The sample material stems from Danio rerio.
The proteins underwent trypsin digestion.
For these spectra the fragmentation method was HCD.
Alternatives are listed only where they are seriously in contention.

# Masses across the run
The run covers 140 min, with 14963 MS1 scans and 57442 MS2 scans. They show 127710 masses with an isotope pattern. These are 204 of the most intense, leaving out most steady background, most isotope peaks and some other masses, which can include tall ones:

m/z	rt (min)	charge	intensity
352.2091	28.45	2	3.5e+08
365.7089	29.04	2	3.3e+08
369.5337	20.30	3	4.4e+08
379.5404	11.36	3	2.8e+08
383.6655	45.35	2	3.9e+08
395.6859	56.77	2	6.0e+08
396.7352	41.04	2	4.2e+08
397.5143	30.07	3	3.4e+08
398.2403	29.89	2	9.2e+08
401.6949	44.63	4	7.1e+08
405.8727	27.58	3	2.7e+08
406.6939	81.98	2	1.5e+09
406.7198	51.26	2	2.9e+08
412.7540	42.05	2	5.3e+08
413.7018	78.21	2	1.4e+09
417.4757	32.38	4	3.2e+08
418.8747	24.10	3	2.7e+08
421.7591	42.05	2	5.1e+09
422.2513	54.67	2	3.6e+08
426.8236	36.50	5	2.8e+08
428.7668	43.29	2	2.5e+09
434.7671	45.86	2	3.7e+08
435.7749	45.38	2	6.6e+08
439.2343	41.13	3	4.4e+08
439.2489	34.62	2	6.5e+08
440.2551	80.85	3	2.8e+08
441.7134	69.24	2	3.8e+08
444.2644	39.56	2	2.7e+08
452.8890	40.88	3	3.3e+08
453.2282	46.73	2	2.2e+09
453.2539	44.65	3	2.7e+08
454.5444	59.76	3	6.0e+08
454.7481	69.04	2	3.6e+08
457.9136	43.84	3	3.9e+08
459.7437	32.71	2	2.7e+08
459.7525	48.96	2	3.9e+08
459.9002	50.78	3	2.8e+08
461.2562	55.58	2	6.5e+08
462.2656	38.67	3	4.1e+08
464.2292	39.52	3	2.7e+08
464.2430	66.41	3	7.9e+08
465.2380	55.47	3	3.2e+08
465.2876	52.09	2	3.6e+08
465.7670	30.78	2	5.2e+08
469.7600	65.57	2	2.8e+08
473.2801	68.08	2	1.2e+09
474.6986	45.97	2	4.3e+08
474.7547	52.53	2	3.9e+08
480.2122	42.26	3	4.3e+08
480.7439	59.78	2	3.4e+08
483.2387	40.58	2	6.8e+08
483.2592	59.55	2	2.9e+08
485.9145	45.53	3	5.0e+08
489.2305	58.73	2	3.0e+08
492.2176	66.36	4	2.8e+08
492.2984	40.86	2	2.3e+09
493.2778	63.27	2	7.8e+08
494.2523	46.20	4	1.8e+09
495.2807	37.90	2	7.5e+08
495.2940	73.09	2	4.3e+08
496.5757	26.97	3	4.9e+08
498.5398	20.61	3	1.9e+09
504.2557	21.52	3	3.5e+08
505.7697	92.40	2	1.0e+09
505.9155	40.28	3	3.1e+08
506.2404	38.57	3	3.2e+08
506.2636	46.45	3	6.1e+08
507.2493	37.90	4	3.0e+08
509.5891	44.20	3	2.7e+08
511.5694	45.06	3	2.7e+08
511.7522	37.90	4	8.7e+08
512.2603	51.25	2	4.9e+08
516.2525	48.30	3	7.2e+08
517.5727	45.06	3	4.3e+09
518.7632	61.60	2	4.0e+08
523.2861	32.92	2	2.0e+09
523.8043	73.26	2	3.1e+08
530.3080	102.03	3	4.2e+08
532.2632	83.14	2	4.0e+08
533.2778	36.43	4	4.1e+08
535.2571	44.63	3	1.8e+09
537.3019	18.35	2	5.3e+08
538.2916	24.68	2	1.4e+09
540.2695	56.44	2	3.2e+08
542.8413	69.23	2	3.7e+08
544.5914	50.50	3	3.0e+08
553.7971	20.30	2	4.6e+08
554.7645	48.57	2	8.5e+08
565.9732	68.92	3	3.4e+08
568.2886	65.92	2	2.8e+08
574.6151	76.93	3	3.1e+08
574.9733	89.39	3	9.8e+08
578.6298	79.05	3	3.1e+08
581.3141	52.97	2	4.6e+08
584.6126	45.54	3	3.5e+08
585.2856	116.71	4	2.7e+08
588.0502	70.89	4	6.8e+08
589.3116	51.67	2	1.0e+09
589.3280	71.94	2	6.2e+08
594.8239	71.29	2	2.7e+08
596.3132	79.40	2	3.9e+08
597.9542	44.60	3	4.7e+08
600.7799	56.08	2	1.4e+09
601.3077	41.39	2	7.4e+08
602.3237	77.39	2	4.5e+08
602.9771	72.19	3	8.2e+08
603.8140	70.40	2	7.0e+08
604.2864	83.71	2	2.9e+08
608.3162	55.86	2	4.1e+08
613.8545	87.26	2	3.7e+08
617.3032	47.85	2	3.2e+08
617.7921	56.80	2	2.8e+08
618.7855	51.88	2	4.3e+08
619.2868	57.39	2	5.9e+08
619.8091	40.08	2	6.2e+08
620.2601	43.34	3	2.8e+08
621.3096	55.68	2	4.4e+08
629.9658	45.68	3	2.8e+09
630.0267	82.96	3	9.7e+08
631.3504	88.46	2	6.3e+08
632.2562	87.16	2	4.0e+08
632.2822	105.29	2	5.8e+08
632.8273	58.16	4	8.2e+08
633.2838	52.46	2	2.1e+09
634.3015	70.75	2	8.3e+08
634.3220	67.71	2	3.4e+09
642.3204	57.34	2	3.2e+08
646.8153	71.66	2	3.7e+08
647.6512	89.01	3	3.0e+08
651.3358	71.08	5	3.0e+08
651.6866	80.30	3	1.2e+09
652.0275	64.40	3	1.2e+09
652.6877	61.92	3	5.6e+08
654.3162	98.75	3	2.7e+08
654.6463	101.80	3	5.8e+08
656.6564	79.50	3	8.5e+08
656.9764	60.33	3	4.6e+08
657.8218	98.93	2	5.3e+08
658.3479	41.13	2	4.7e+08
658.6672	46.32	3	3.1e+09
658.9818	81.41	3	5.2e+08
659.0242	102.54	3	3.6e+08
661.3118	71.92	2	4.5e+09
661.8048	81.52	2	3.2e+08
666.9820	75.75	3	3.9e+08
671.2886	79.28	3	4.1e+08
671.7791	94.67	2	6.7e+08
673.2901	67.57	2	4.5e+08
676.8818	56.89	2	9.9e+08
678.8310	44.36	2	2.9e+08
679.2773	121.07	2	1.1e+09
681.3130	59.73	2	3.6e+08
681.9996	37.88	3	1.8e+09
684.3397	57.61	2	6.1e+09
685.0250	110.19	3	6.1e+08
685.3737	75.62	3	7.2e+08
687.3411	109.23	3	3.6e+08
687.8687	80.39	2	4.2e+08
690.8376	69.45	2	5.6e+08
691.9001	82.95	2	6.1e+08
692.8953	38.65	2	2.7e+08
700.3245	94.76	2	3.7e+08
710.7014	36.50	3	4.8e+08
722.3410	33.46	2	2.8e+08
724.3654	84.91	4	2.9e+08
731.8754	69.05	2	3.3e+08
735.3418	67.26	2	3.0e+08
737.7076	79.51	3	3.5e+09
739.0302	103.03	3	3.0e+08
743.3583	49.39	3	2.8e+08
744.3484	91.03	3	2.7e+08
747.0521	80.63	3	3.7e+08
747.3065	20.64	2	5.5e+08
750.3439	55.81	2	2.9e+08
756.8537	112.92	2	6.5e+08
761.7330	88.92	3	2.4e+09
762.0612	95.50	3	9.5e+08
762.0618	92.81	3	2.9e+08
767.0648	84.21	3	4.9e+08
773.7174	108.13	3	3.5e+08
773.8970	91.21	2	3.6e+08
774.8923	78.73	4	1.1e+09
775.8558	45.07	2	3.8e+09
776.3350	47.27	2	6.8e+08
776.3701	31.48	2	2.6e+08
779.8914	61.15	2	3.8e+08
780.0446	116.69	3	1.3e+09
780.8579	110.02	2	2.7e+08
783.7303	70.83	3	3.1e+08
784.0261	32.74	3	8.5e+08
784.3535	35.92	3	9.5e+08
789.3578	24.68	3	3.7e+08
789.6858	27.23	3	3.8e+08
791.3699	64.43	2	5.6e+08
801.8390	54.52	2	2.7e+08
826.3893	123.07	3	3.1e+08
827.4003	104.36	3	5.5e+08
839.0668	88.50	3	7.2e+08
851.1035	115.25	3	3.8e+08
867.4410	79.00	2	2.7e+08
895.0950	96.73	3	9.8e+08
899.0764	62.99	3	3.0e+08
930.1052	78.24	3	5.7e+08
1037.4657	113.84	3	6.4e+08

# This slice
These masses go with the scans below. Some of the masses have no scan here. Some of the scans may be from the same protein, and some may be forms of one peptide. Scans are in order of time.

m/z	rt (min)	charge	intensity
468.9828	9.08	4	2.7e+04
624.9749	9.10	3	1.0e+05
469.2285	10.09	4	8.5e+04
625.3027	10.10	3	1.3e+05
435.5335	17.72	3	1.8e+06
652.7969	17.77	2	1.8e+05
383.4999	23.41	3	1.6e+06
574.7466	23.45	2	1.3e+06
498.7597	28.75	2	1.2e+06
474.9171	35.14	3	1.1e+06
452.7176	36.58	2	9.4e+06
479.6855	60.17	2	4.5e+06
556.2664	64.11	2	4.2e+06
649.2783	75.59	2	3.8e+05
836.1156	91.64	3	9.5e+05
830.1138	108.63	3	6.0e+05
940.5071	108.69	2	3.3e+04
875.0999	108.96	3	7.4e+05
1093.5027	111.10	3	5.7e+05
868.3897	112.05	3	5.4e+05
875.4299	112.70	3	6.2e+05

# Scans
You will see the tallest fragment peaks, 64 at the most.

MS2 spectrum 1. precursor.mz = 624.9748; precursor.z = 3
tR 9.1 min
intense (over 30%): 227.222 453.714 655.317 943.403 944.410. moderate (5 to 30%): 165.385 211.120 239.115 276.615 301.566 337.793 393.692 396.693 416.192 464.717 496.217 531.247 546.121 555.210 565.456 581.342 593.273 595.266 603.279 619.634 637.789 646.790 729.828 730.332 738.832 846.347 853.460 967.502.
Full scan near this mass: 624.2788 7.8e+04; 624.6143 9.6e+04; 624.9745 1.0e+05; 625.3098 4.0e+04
Candidates: {"ARPNSEHNNGQSPSHLK": "probable"}
Source protein: MAP/microtubule affinity-regulating kinase 3 (mark3b, A0A8M3AL25)
Marked peaks: 211.12 is b2-NH3; 396.69 is b7(2+); 453.71 is b8(2+); 581.34 is y5; 603.28 is b11(2+); 637.79 is b12-H2O(2+); 646.79 is b12(2+); 655.32 is b6; 729.83 is b14-H2O(2+); 730.33 is b14-NH3(2+); 738.83 is b14(2+); 853.46 is y8; 967.50 is y9

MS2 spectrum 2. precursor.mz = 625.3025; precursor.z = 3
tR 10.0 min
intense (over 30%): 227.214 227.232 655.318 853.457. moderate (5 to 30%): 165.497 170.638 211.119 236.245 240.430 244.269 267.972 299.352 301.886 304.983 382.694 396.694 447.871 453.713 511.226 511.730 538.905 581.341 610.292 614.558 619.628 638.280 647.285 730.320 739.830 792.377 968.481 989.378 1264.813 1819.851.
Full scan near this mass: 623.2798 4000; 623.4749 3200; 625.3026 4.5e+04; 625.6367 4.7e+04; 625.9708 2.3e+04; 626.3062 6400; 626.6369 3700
Against scan 1, the neutral mass is about 0.98 Da heavier. Shared peaks include that scan's b6, b7(2+), b8(2+), y5 and y8. Shifted by that mass, divided by the ion's charge: that scan's b12(2+) to 647.29, y9 to 968.48.
Candidates: {"ARPNSEHNN[Deamidated]GQSPSHLK": "probable"}
Source protein: MAP/microtubule affinity-regulating kinase 3 (mark3b, A0A8M3AL25)
Marked peaks: 211.12 is b2-NH3; 396.69 is b7(2+); 453.71 is b8(2+); 511.23 is b9(2+); 511.73 is b9(2+) isotope; 581.34 is y5; 610.29 is y11(2+); 619.63 is precursor-NH3(3+); 647.29 is b12(2+); 655.32 is b6; 730.32 is b14-H2O(2+); 792.38 is b7; 853.46 is y8; 968.48 is y9

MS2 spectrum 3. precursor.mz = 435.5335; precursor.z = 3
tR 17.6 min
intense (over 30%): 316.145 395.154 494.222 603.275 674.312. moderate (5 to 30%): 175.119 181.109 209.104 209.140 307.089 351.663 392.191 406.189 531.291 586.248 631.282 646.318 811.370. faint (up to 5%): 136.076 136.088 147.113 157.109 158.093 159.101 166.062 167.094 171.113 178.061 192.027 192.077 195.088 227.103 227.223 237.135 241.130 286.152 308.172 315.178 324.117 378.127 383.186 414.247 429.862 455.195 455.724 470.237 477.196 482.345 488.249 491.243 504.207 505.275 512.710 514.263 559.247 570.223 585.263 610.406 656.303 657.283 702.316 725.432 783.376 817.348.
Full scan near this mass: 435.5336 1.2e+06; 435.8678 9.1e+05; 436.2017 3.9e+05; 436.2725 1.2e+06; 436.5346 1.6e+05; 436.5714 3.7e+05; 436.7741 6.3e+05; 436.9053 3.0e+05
Candidates: {"RETTDAHVAC[+45.9877]R": "probable"}
Source protein: Vitellogenin 2 (vtg2, Q1MTC4)
Marked peaks: 157.11 is y1-H2O; 158.09 is y1-NH3; 171.11 is int. VA; 175.12 is y1; 181.11 is int. AH-CO; 209.10 is int. AH; 209.14 is int. HV-CO; 237.14 is int. HV; 286.15 is b2; 307.09 is y2-NH3; 308.17 is int. AHV; 316.15 is y5(2+); 324.12 is y2; 351.66 is y6(2+); 378.13 is y3-NH3; 395.15 is y3; 406.19 is b7(2+); 429.86 is precursor-NH3(3+); 455.72 is b8(2+); 470.24 is b4-H2O; 477.20 is y4-NH3; 488.25 is b4; 491.24 is b9(2+); 494.22 is y4; 585.26 is b5-H2O; 586.25 is b5-NH3; 603.28 is b5; 631.28 is y5; 646.32 is a6; 656.30 is b6-H2O; 657.28 is b6-NH3; 674.31 is b6; 702.32 is y6; 783.38 is a7; 811.37 is b7; 817.35 is y7

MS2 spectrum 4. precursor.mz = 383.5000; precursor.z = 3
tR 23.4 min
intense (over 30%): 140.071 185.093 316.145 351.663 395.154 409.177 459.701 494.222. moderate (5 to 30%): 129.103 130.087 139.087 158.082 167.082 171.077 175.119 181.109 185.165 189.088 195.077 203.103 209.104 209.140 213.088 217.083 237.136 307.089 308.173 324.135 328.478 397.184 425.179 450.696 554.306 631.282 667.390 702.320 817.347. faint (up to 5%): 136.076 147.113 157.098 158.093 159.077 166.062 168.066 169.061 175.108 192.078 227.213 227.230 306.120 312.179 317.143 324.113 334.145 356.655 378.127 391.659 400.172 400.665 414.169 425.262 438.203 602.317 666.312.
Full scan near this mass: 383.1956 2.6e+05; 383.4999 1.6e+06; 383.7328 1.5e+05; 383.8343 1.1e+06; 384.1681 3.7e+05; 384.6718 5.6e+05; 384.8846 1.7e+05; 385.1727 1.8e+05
Relative to scan 3, the neutral mass is about 156.10 Da lighter. The peaks in common include scan 3's y2, y3, y4, y5, y5(2+), y6, y6(2+) and y7.
Candidates: {"ETTDAHVAC[+45.9877]R": "probable"}
Source protein: Vitellogenin 2 (vtg2, Q1MTC4)
Marked peaks: 158.09 is y1-NH3; 175.12 is y1; 181.11 is int. AH-CO; 189.09 is int. TD-CO; 203.10 is a2; 209.10 is int. AH; 209.14 is int. HV-CO; 213.09 is b2-H2O; 217.08 is int. TD; 237.14 is int. HV; 307.09 is y2-NH3; 308.17 is int. AHV; 316.15 is y5(2+); 324.11 is y2; 351.66 is y6(2+); 378.13 is y3-NH3; 395.15 is y3; 400.17 is y7-H2O(2+); 400.67 is y7-NH3(2+); 409.18 is y7(2+); 425.18 is int. TDAH; 450.70 is y8-H2O(2+); 459.70 is y8(2+); 494.22 is y4; 631.28 is y5; 702.32 is y6; 817.35 is y7

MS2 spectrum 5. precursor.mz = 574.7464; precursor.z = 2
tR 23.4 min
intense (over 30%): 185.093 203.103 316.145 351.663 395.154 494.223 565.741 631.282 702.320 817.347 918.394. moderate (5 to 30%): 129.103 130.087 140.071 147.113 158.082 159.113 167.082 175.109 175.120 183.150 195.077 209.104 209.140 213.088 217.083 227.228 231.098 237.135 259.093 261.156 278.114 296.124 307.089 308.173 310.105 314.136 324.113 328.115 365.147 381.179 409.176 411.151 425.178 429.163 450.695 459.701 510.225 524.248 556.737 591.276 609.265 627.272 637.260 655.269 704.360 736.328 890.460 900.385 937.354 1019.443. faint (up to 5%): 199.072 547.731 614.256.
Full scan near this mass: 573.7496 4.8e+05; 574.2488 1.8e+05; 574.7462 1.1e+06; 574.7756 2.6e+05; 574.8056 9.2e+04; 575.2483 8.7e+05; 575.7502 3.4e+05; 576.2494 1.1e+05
The same neutral mass as scan 4, in a different charge state and at about the same time. The peaks in common include that scan's y4, y5, y5(2+), y6, y6(2+), y7, y7(2+) and y8(2+).
Candidates: {"ETTDAHVAC[+45.9877]R": "probable"}
Source protein: Vitellogenin 2 (vtg2, Q1MTC4)
Marked peaks: 175.12 is y1; 199.07 is int. TD-H2O; 203.10 is a2; 209.10 is int. AH; 209.14 is int. HV-CO; 213.09 is b2-H2O; 217.08 is int. TD; 231.10 is b2; 237.14 is int. HV; 307.09 is y2-NH3; 308.17 is int. AHV; 314.14 is b3-H2O; 316.15 is y5(2+); 324.11 is y2; 351.66 is y6(2+); 395.15 is y3; 409.18 is y7(2+); 425.18 is int. TDAH; 429.16 is b4-H2O; 450.70 is y8-H2O(2+); 459.70 is y8(2+); 494.22 is y4; 510.23 is y9(2+); 565.74 is precursor-H2O(2+); 614.26 is y5-NH3; 627.27 is a6; 631.28 is y5; 637.26 is b6-H2O; 655.27 is b6; 702.32 is y6; 736.33 is b7-H2O; 817.35 is y7; 900.39 is y8-H2O; 918.39 is y8; 1019.44 is y9

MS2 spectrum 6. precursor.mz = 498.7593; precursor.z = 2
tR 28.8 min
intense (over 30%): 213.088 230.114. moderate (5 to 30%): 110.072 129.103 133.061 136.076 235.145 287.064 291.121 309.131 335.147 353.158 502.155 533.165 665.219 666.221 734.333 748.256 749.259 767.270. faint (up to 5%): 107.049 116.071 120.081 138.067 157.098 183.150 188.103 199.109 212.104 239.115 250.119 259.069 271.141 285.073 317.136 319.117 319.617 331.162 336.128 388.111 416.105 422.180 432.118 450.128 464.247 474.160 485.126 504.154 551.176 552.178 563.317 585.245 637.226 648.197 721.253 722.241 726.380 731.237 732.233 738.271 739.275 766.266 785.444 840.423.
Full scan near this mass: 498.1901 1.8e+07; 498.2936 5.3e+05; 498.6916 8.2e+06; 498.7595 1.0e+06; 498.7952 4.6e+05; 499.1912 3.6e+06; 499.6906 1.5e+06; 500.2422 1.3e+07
Candidates: {"GVNYVSTTR": "possible"}
Source protein: Cathepsin Z (ctsz, Q5XJD4), if the peptide is right
Marked peaks: 129.10 is a2; 136.08 is Imm-Y; 157.10 is b2; 271.14 is b3; 464.25 is y4; 563.32 is y5; 726.38 is y6; 840.42 is y7

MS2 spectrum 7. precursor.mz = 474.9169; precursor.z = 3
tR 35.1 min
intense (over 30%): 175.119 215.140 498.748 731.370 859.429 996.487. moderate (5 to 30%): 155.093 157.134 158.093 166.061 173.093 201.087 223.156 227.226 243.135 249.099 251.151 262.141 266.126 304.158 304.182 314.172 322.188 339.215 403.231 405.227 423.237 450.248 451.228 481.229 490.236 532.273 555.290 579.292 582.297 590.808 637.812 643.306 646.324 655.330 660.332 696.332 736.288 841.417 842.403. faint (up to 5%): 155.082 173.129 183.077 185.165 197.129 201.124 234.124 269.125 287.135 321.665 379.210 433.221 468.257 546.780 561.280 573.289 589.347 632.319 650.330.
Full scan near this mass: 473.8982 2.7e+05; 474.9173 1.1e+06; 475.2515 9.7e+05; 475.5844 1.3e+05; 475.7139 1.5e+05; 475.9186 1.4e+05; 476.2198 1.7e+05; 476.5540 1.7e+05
Candidates: {"LEALHQAQEVER": "confident"}
Source protein: Ribosome quality control complex subunit NEMF isoform X1 (zgc:153813, A0AC58HNP3)
Marked peaks: 158.09 is y1-NH3; 173.09 is int. EA-CO; 175.12 is y1; 183.08 is int. EA-H2O; 201.09 is int. EA; 215.14 is a2; 223.16 is int. LH-CO; 243.14 is b2; 251.15 is int. LH; 266.13 is int. HQ; 287.14 is y2-NH3; 304.16 is y2; 314.17 is b3; 321.67 is y5-H2O(2+); 322.19 is int. ALH; 379.21 is int. LHQ; 403.23 is y3; 450.25 is int. ALHQ; 451.23 is int. EALH; 490.24 is y8-NH3(2+); 498.75 is y8(2+); 532.27 is y4; 546.78 is y9-NH3(2+); 555.29 is y9(2+); 582.30 is y10-NH3(2+); 590.81 is y10(2+); 643.31 is y5-NH3; 646.32 is y11-H2O(2+); 655.33 is y11(2+); 660.33 is y5; 731.37 is y6; 841.42 is y7-H2O; 842.40 is y7-NH3; 859.43 is y7; 996.49 is y8

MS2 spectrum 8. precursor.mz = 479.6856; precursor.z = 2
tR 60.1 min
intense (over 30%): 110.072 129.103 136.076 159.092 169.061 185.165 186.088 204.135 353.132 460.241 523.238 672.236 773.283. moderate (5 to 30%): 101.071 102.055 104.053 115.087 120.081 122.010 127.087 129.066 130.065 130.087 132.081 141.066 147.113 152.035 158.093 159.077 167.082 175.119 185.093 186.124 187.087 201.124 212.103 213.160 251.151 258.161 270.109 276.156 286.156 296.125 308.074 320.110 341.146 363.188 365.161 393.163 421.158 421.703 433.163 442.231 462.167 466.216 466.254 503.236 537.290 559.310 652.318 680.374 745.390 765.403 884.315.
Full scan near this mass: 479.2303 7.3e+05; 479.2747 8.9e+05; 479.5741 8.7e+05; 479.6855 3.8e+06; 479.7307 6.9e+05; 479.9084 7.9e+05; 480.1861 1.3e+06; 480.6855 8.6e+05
Candidates: {"GQTC[+45.9877]GLC[+45.9877]GK": "probable"}
Source protein: Vitellogenin 2 (vtg2, Q1MTC4)
Marked peaks: 101.07 is Imm-Q; 129.10 is y1-H2O; 130.09 is y1-NH3; 147.11 is y1; 158.09 is a2; 169.06 is b2-NH3; 186.09 is b2; 186.12 is y2-H2O; 204.14 is y2; 270.11 is b3-NH3; 308.07 is int. TC[+45.9877]G; 320.11 is int. C[+45.9877]GL; 353.13 is y3; 421.16 is int. TC[+45.9877]GL; 466.22 is y4; 523.24 is y5; 672.24 is y6; 773.28 is y7; 884.32 is y8-NH3

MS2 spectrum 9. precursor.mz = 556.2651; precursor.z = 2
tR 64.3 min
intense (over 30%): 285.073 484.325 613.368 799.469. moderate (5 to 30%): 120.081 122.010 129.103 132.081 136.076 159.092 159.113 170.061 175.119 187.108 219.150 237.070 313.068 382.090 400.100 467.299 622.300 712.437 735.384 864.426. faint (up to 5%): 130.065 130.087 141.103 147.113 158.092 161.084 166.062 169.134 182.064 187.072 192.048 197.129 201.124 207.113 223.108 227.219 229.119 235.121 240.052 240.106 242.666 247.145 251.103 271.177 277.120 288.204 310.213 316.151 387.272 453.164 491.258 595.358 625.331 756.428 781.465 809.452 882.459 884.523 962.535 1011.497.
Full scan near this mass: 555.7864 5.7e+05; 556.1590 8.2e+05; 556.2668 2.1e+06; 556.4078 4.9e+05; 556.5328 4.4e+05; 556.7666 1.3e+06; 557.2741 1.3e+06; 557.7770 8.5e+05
Candidates: {"C[+45.9877]YSVEPVLR": "probable"}
Source protein: Vitellogenin 2 (vtg2, Q1MTC4)
Marked peaks: 122.01 is a1; 136.08 is Imm-Y; 158.09 is y1-NH3; 159.11 is int. SV-CO; 169.13 is int. PV-CO; 175.12 is y1; 187.11 is int. SV; 197.13 is int. PV; 201.12 is int. VE-CO; 223.11 is int. YS-CO; 229.12 is int. VE; 242.67 is y4(2+); 251.10 is int. YS; 271.18 is y2-NH3; 285.07 is a2; 288.20 is y2; 310.21 is int. PVL; 313.07 is b2; 316.15 is int. SVE; 382.09 is b3-H2O; 387.27 is y3; 400.10 is b3; 467.30 is y4-NH3; 484.33 is y4; 595.36 is y5-H2O; 613.37 is y5; 712.44 is y6; 781.47 is y7-H2O; 799.47 is y7; 962.54 is y8

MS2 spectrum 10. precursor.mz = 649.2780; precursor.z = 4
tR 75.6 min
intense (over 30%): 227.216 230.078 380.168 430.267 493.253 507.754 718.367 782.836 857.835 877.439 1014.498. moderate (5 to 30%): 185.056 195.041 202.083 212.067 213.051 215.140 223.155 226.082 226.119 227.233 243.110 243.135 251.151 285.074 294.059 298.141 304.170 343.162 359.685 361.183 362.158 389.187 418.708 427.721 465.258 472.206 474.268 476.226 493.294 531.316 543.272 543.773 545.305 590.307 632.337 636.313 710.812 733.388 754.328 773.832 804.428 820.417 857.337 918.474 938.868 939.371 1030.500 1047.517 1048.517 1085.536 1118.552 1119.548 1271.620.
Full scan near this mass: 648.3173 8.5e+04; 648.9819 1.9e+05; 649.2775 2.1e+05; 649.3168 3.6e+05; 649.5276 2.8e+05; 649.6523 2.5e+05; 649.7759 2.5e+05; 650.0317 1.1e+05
Candidates: {"NQHIPQYC[+45.9877]GSC[+45.9877]WAHGSTSALADR": "probable"}
Source protein: Cathepsin Z (ctsz, Q5XJD4)
Marked peaks: 223.16 is int. HI-CO; 226.08 is b2-NH3; 226.12 is int. PQ; 243.11 is b2; 251.15 is int. HI; 294.06 is int. C[+45.9877]GS; 359.69 is b6(2+); 361.18 is y3; 362.16 is b3-H2O; 380.17 is b3; 465.26 is a4; 474.27 is y4; 476.23 is b4-NH3; 493.25 is b4; 507.75 is y10(2+); 543.27 is y11(2+); 543.77 is y11(2+) isotope; 545.31 is y5; 590.31 is b5; 632.34 is y6; 636.31 is y12(2+); 710.81 is y13(2+); 718.37 is b6; 733.39 is y7; 754.33 is y14(2+); 773.83 is y15-H2O(2+); 782.84 is y15(2+); 820.42 is y8; 857.34 is y16(2+); 857.84 is y16(2+) isotope; 877.44 is y9; 938.87 is y17(2+); 939.37 is y17(2+) isotope; 1014.50 is y10; 1085.54 is y11; 1271.62 is y12

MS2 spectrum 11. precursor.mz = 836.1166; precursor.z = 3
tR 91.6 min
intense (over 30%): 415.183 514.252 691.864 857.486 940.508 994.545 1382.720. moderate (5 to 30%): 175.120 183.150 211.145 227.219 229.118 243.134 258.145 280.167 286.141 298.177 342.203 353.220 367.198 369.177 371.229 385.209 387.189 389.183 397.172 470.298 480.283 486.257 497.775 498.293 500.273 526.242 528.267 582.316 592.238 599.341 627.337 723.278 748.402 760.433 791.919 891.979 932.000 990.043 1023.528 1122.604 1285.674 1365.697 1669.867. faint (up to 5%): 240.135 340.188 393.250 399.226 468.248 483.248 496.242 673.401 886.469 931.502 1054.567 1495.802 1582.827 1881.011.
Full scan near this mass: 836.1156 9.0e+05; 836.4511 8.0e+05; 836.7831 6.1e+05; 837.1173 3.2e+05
Candidates: {"IN[Deamidated]GLEVPISSLPYQHPSGSIQIR": "confident"}
Source protein: Vitellogenin 2 (vtg2, Q1MTC4)
Marked peaks: 175.12 is y1; 183.15 is int. PI-CO; 211.15 is int. PI; 229.12 is b2; 243.13 is int. LE; 258.15 is a3; 280.17 is int. PIS-H2O; 286.14 is b3; 298.18 is int. PIS; 342.20 is int. LEV; 371.23 is a4; 385.21 is int. PISS; 389.18 is int. PYQ; 399.23 is b4; 415.18 is int. N[Deamidated]GLE; 497.78 is y9(2+); 498.29 is int. PISSL; 500.27 is a5; 526.24 is int. PYQH; 528.27 is b5; 599.34 is a6; 627.34 is b6; 673.40 is y6; 691.86 is y12(2+); 748.40 is y13(2+); 760.43 is y7; 791.92 is y14(2+); 857.49 is y8; 891.98 is y16(2+); 931.50 is y17-H2O(2+); 932.00 is y17-NH3(2+); 940.51 is y17(2+); 990.04 is y18(2+); 994.55 is y9; 1054.57 is y19(2+); 1122.60 is y10; 1285.67 is y11; 1365.70 is y12-NH3; 1382.72 is y12; 1495.80 is y13; 1582.83 is y14; 1669.87 is y15

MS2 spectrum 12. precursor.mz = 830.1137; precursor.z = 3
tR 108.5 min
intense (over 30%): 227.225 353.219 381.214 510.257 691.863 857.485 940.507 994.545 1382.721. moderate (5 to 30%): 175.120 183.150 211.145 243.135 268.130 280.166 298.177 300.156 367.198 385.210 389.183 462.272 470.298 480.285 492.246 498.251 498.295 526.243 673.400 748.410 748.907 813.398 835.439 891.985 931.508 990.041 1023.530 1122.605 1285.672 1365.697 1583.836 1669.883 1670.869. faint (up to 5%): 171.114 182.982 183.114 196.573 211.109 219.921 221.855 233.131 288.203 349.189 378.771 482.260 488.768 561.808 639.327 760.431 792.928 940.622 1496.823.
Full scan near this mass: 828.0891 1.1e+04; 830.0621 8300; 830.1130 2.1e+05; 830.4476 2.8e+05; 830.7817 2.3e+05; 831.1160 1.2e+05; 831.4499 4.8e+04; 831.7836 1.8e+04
Relative to scan 11, the neutral mass is about 18.01 Da lighter. Recurring here: that scan's y11, y12, y12(2+), y13(2+), y15, y16(2+), y17(2+) and y18(2+). Moved by the same mass: that scan's b2 to 211.11, b3 to 268.13, b4 to 381.21, b5 to 510.26.
Candidates: {"IN[Ammonia-loss]GLEVPISSLPYQHPSGSIQIR": "likely"}
Source protein: Vitellogenin 2 (vtg2, Q1MTC4), if the peptide is right
Marked peaks: 171.11 is int. GL; 175.12 is y1; 183.11 is a2; 183.15 is int. PI-CO; 211.11 is b2; 211.15 is int. PI; 243.14 is int. LE; 268.13 is b3; 280.17 is int. PIS-H2O; 288.20 is y2; 298.18 is int. PIS; 300.16 is int. GLE; 353.22 is a4; 381.21 is b4; 385.21 is int. PISS; 389.18 is int. PYQ; 482.26 is a5; 488.77 is y9-H2O(2+); 492.25 is b5-H2O; 498.30 is int. PISSL; 510.26 is b5; 526.24 is int. PYQH; 561.81 is y10(2+); 673.40 is y6; 691.86 is y12(2+); 748.41 is y13(2+); 748.91 is y13(2+) isotope; 760.43 is y7; 835.44 is y15(2+); 857.49 is y8; 891.99 is y16(2+); 931.51 is y17-H2O(2+); 940.51 is y17(2+); 990.04 is y18(2+); 994.55 is y9; 1122.61 is y10; 1285.67 is y11; 1365.70 is y12-NH3; 1382.72 is y12; 1669.88 is y15

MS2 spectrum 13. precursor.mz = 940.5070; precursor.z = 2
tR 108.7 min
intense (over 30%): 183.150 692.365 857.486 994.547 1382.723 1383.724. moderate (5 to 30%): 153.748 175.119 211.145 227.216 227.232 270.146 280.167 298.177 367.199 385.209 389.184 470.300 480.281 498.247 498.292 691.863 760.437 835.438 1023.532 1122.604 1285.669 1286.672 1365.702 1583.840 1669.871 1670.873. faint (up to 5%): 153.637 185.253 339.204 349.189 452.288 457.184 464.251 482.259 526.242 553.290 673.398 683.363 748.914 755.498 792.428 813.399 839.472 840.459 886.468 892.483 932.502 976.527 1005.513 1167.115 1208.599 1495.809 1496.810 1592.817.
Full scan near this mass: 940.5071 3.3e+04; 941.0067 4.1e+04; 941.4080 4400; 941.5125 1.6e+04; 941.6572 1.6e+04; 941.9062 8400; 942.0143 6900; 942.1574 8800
Against scan 11, the neutral mass is about 626.33 Da lighter. Recurring here: scan 11's y8, y9, y10, y11, y12, y12(2+), y13 and y15.
Candidates: {"PISSLPYQHPSGSIQIR": "confident"}
Source protein: Vitellogenin 2 (vtg2, Q1MTC4)
Marked peaks: 175.12 is y1; 183.15 is a2; 211.15 is b2; 280.17 is b3-H2O; 298.18 is b3; 367.20 is b4-H2O; 385.21 is b4; 389.18 is int. PYQ; 470.30 is a5; 480.28 is b5-H2O; 498.29 is b5; 526.24 is int. PYQH; 553.29 is y10-NH3(2+); 673.40 is y6; 691.86 is y12(2+); 760.44 is y7; 835.44 is y15(2+); 839.47 is y8-H2O; 840.46 is y8-NH3; 857.49 is y8; 886.47 is b8; 976.53 is y9-H2O; 994.55 is y9; 1005.51 is b9-H2O; 1023.53 is b9; 1122.60 is y10; 1285.67 is y11; 1365.70 is y12-NH3; 1382.72 is y12; 1383.72 is y12 isotope; 1495.81 is y13; 1496.81 is y13 isotope; 1592.82 is b15; 1669.87 is y15; 1670.87 is y15 isotope

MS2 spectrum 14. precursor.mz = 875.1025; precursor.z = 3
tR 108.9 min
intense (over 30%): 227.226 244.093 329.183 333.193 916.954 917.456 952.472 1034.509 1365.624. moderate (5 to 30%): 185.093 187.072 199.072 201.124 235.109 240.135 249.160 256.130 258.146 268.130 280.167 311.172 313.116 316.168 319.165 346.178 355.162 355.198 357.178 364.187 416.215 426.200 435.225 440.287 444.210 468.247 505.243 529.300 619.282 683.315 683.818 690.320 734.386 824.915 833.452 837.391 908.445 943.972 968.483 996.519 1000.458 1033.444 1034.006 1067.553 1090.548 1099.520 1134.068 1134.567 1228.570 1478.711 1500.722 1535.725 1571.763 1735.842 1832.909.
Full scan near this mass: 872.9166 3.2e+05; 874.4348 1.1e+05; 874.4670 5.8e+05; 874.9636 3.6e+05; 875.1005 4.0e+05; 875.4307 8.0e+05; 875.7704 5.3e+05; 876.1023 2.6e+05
Candidates: {"ADGLSLYAPSLGLHEVYFANGDWK": "confident"}
Source protein: Vitellogenin 2 (vtg2, Q1MTC4)
Marked peaks: 185.09 is int. PS; 187.07 is b2; 201.12 is int. LS; 235.11 is int. YA; 240.14 is int. GLS-H2O; 244.09 is b3; 256.13 is int. APS; 258.15 is int. GLS; 316.17 is y2-NH3; 329.18 is a4; 333.19 is y2; 346.18 is int. SLY-H2O; 355.20 is int. PSLG; 357.18 is b4; 364.19 is int. SLY; 416.22 is a5; 426.20 is b5-H2O; 435.23 is int. SLYA; 444.21 is b5; 505.24 is y4; 619.28 is y5; 683.32 is y11(2+); 683.82 is y11(2+) isotope; 690.32 is y6; 824.92 is y14(2+); 837.39 is y7; 908.45 is y16-NH3(2+); 916.95 is y16(2+); 917.46 is y16(2+) isotope; 952.47 is y17(2+); 1000.46 is y8; 1034.01 is y18(2+); 1034.51 is y18(2+) isotope; 1090.55 is y19(2+); 1099.52 is y9; 1134.07 is y20(2+); 1134.57 is y20(2+) isotope; 1228.57 is y10; 1365.62 is y11; 1478.71 is y12; 1535.73 is y13; 1735.84 is y15; 1832.91 is y16

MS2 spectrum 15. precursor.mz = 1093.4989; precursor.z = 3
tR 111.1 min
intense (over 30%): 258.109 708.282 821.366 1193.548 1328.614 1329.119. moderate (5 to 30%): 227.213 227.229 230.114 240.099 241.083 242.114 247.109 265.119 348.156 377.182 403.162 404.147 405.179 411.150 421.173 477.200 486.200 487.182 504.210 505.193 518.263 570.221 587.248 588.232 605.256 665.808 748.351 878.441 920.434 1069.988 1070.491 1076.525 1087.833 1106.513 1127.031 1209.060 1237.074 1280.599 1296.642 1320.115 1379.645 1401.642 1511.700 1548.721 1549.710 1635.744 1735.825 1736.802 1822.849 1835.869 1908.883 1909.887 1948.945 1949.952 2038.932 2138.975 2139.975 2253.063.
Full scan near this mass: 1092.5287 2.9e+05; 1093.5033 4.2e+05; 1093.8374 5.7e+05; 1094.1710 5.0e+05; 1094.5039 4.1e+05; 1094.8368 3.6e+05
Candidates: {"QEYTTPSGYLTESSVSFAHSWVLPAESC[+45.9877]R": "probable"}
Source protein: Vitellogenin 2 (vtg2, Q1MTC4)
Marked peaks: 230.11 is a2; 240.10 is b2-H2O; 241.08 is b2-NH3; 242.11 is int. PSG; 247.11 is int. YT-H2O; 258.11 is b2; 265.12 is int. YT; 403.16 is b3-H2O; 404.15 is b3-NH3; 405.18 is int. PSGY; 411.15 is y3; 421.17 is b3; 504.21 is b4-H2O; 505.19 is b4-NH3; 518.26 is int. PSGYL; 605.26 is b5-H2O; 665.81 is y11(2+); 708.28 is y6; 821.37 is y7; 920.43 is y8; 1069.99 is y19(2+); 1070.49 is y19(2+) isotope; 1087.83 is precursor-NH3(3+); 1106.51 is y9; 1193.55 is y10; 1328.61 is y24(2+); 1329.12 is y24(2+) isotope; 1401.64 is y12; 1548.72 is y13; 1635.74 is y14; 1908.88 is y17; 2138.98 is y19; 2139.98 is y19 isotope

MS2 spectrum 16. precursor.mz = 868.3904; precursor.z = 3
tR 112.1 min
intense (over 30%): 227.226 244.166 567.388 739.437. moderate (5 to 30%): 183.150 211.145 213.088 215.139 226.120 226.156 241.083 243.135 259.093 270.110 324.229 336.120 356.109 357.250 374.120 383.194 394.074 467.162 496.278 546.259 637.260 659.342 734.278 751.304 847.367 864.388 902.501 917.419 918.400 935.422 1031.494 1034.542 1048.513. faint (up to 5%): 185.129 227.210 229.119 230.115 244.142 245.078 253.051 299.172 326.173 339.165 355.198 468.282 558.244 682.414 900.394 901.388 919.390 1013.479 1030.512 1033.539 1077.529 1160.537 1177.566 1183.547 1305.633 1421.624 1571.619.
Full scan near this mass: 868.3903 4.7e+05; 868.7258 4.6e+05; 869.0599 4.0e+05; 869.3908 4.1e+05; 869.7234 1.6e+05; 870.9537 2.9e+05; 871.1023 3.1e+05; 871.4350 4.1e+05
Candidates: {"GGSGSQYNLAIEEDC[+45.9877]MYGDPILPK": "probable"}
Source protein: Cathepsin Z (ctsz, Q5XJD4)
Marked peaks: 183.15 is int. PI-CO; 185.13 is int. LA; 211.15 is int. PI; 213.09 is int. DP; 215.14 is int. IE-CO; 226.16 is y2-H2O; 241.08 is int. EE-H2O; 243.14 is int. IE; 244.17 is y2; 245.08 is int. ED; 259.09 is int. EE; 270.11 is int. GDP; 299.17 is int. NLA; 324.23 is int. PIL; 326.17 is int. DPI; 336.12 is int. YGD; 356.11 is int. EED-H2O; 357.25 is y3; 374.12 is int. EED; 383.19 is int. GDPI; 394.07 is int. EDC[+45.9877]; 467.16 is int. MYGD; 567.39 is y5; 637.26 is b7; 682.41 is y6; 734.28 is b8-NH3; 739.44 is y7; 751.30 is b8; 847.37 is b9-NH3; 864.39 is b9; 902.50 is y8; 917.42 is b10-H2O; 918.40 is b10-NH3; 935.42 is b10; 1033.54 is y9; 1034.54 is y9 isotope; 1048.51 is b11; 1421.62 is b14

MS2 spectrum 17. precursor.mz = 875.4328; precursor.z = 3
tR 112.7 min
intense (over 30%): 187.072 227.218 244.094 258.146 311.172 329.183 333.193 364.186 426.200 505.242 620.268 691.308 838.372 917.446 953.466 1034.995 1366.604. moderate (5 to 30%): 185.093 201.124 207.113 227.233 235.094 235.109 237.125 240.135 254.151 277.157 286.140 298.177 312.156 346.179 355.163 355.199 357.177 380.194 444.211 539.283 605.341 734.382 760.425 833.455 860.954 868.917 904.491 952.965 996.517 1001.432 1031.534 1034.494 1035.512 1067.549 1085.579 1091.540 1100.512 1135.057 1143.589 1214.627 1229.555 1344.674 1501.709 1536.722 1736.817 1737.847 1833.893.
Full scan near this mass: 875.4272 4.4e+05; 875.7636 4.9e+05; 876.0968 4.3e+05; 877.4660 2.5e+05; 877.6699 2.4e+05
Relative to scan 14, this peptide measures about 0.99 Da heavier. Recurring here: scan 14's b2, b3, b4, b5, y2 and y4. Shifted by that mass: scan 14's y5 to 620.27, y6 to 691.31, y7 to 838.37, y8 to 1001.43, y9 to 1100.51.
Candidates: {"ADGLSLYAPSLGLHEVYFAN[Deamidated]GDWK": "confident"}
Source protein: Vitellogenin 2 (vtg2, Q1MTC4)
Marked peaks: 185.09 is int. PS; 187.07 is b2; 201.12 is int. LS; 207.11 is int. YA-CO; 235.11 is int. YA; 240.14 is int. GLS-H2O; 244.09 is b3; 258.15 is int. GLS; 277.16 is int. LY; 286.14 is int. DGL; 298.18 is int. PSL; 329.18 is a4; 333.19 is y2; 346.18 is int. SLY-H2O; 355.20 is int. PSLG; 357.18 is b4; 364.19 is int. SLY; 380.19 is int. LHE; 426.20 is b5-H2O; 444.21 is b5; 505.24 is y4; 539.28 is b6-H2O; 605.34 is int. PSLGLH; 620.27 is y5; 691.31 is y6; 838.37 is y7; 868.92 is y15(2+); 917.45 is y16(2+); 952.97 is y17(2+); 953.47 is y17(2+) isotope; 1001.43 is y8; 1034.49 is y18(2+); 1035.00 is y18(2+) isotope; 1100.51 is y9; 1229.56 is y10; 1366.60 is y11; 1536.72 is y13; 1736.82 is y15; 1833.89 is y16

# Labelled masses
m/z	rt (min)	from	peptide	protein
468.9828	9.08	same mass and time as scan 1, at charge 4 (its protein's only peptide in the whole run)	ARPNSEHNNGQSPSHLK	mark3b (rests on one peptide)
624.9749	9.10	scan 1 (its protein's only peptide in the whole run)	ARPNSEHNNGQSPSHLK	mark3b (rests on one peptide)
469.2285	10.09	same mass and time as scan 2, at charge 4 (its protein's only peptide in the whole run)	ARPNSEHNN[Deamidated]GQSPSHLK	mark3b (rests on one peptide)
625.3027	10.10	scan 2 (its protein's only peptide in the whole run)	ARPNSEHNN[Deamidated]GQSPSHLK	mark3b (rests on one peptide)
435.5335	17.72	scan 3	RETTDAHVAC[+45.9877]R	vtg2
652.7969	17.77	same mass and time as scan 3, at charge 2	RETTDAHVAC[+45.9877]R	vtg2
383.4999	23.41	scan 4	ETTDAHVAC[+45.9877]R	vtg2
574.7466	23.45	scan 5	ETTDAHVAC[+45.9877]R	vtg2
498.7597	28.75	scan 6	GVNYVSTTR (uncertain)	ctsz, if the peptide is right
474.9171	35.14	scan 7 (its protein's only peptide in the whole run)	LEALHQAQEVER	Ribosome quality control complex subunit NEMF isoform X1 (A0AC58HNP3) (rests on one peptide)
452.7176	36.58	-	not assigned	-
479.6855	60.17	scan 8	GQTC[+45.9877]GLC[+45.9877]GK	vtg2
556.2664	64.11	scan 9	C[+45.9877]YSVEPVLR	vtg2
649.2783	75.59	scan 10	NQHIPQYC[+45.9877]GSC[+45.9877]WAHGSTSALADR	ctsz
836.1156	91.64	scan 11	IN[Deamidated]GLEVPISSLPYQHPSGSIQIR	vtg2
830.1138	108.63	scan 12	IN[Ammonia-loss]GLEVPISSLPYQHPSGSIQIR (uncertain)	vtg2, if the peptide is right
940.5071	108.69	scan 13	PISSLPYQHPSGSIQIR	vtg2
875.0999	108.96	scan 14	ADGLSLYAPSLGLHEVYFANGDWK	vtg2
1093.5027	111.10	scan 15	QEYTTPSGYLTESSVSFAHSWVLPAESC[+45.9877]R	vtg2
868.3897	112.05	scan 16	GGSGSQYNLAIEEDC[+45.9877]MYGDPILPK	ctsz
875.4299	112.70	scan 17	ADGLSLYAPSLGLHEVYFAN[Deamidated]GDWK	vtg2

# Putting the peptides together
- Scans 3, 4, 5, 8, 9, 11, 13, 14, 15 and 17: 8 peptides of Vitellogenin 2 (vtg2, Q1MTC4). These scans cover residues 1440-1462, 1465-1488, 1497-1505, 1512-1540, 1567-1575 and 1615-1625 of its 1631 residues. Scan 12 may belong here too.
- Scans 10 and 16: 2 peptides of Cathepsin Z (ctsz, Q5XJD4). These scans cover residues 74-96 and 275-298 of its 301 residues. Scan 6 may belong here too.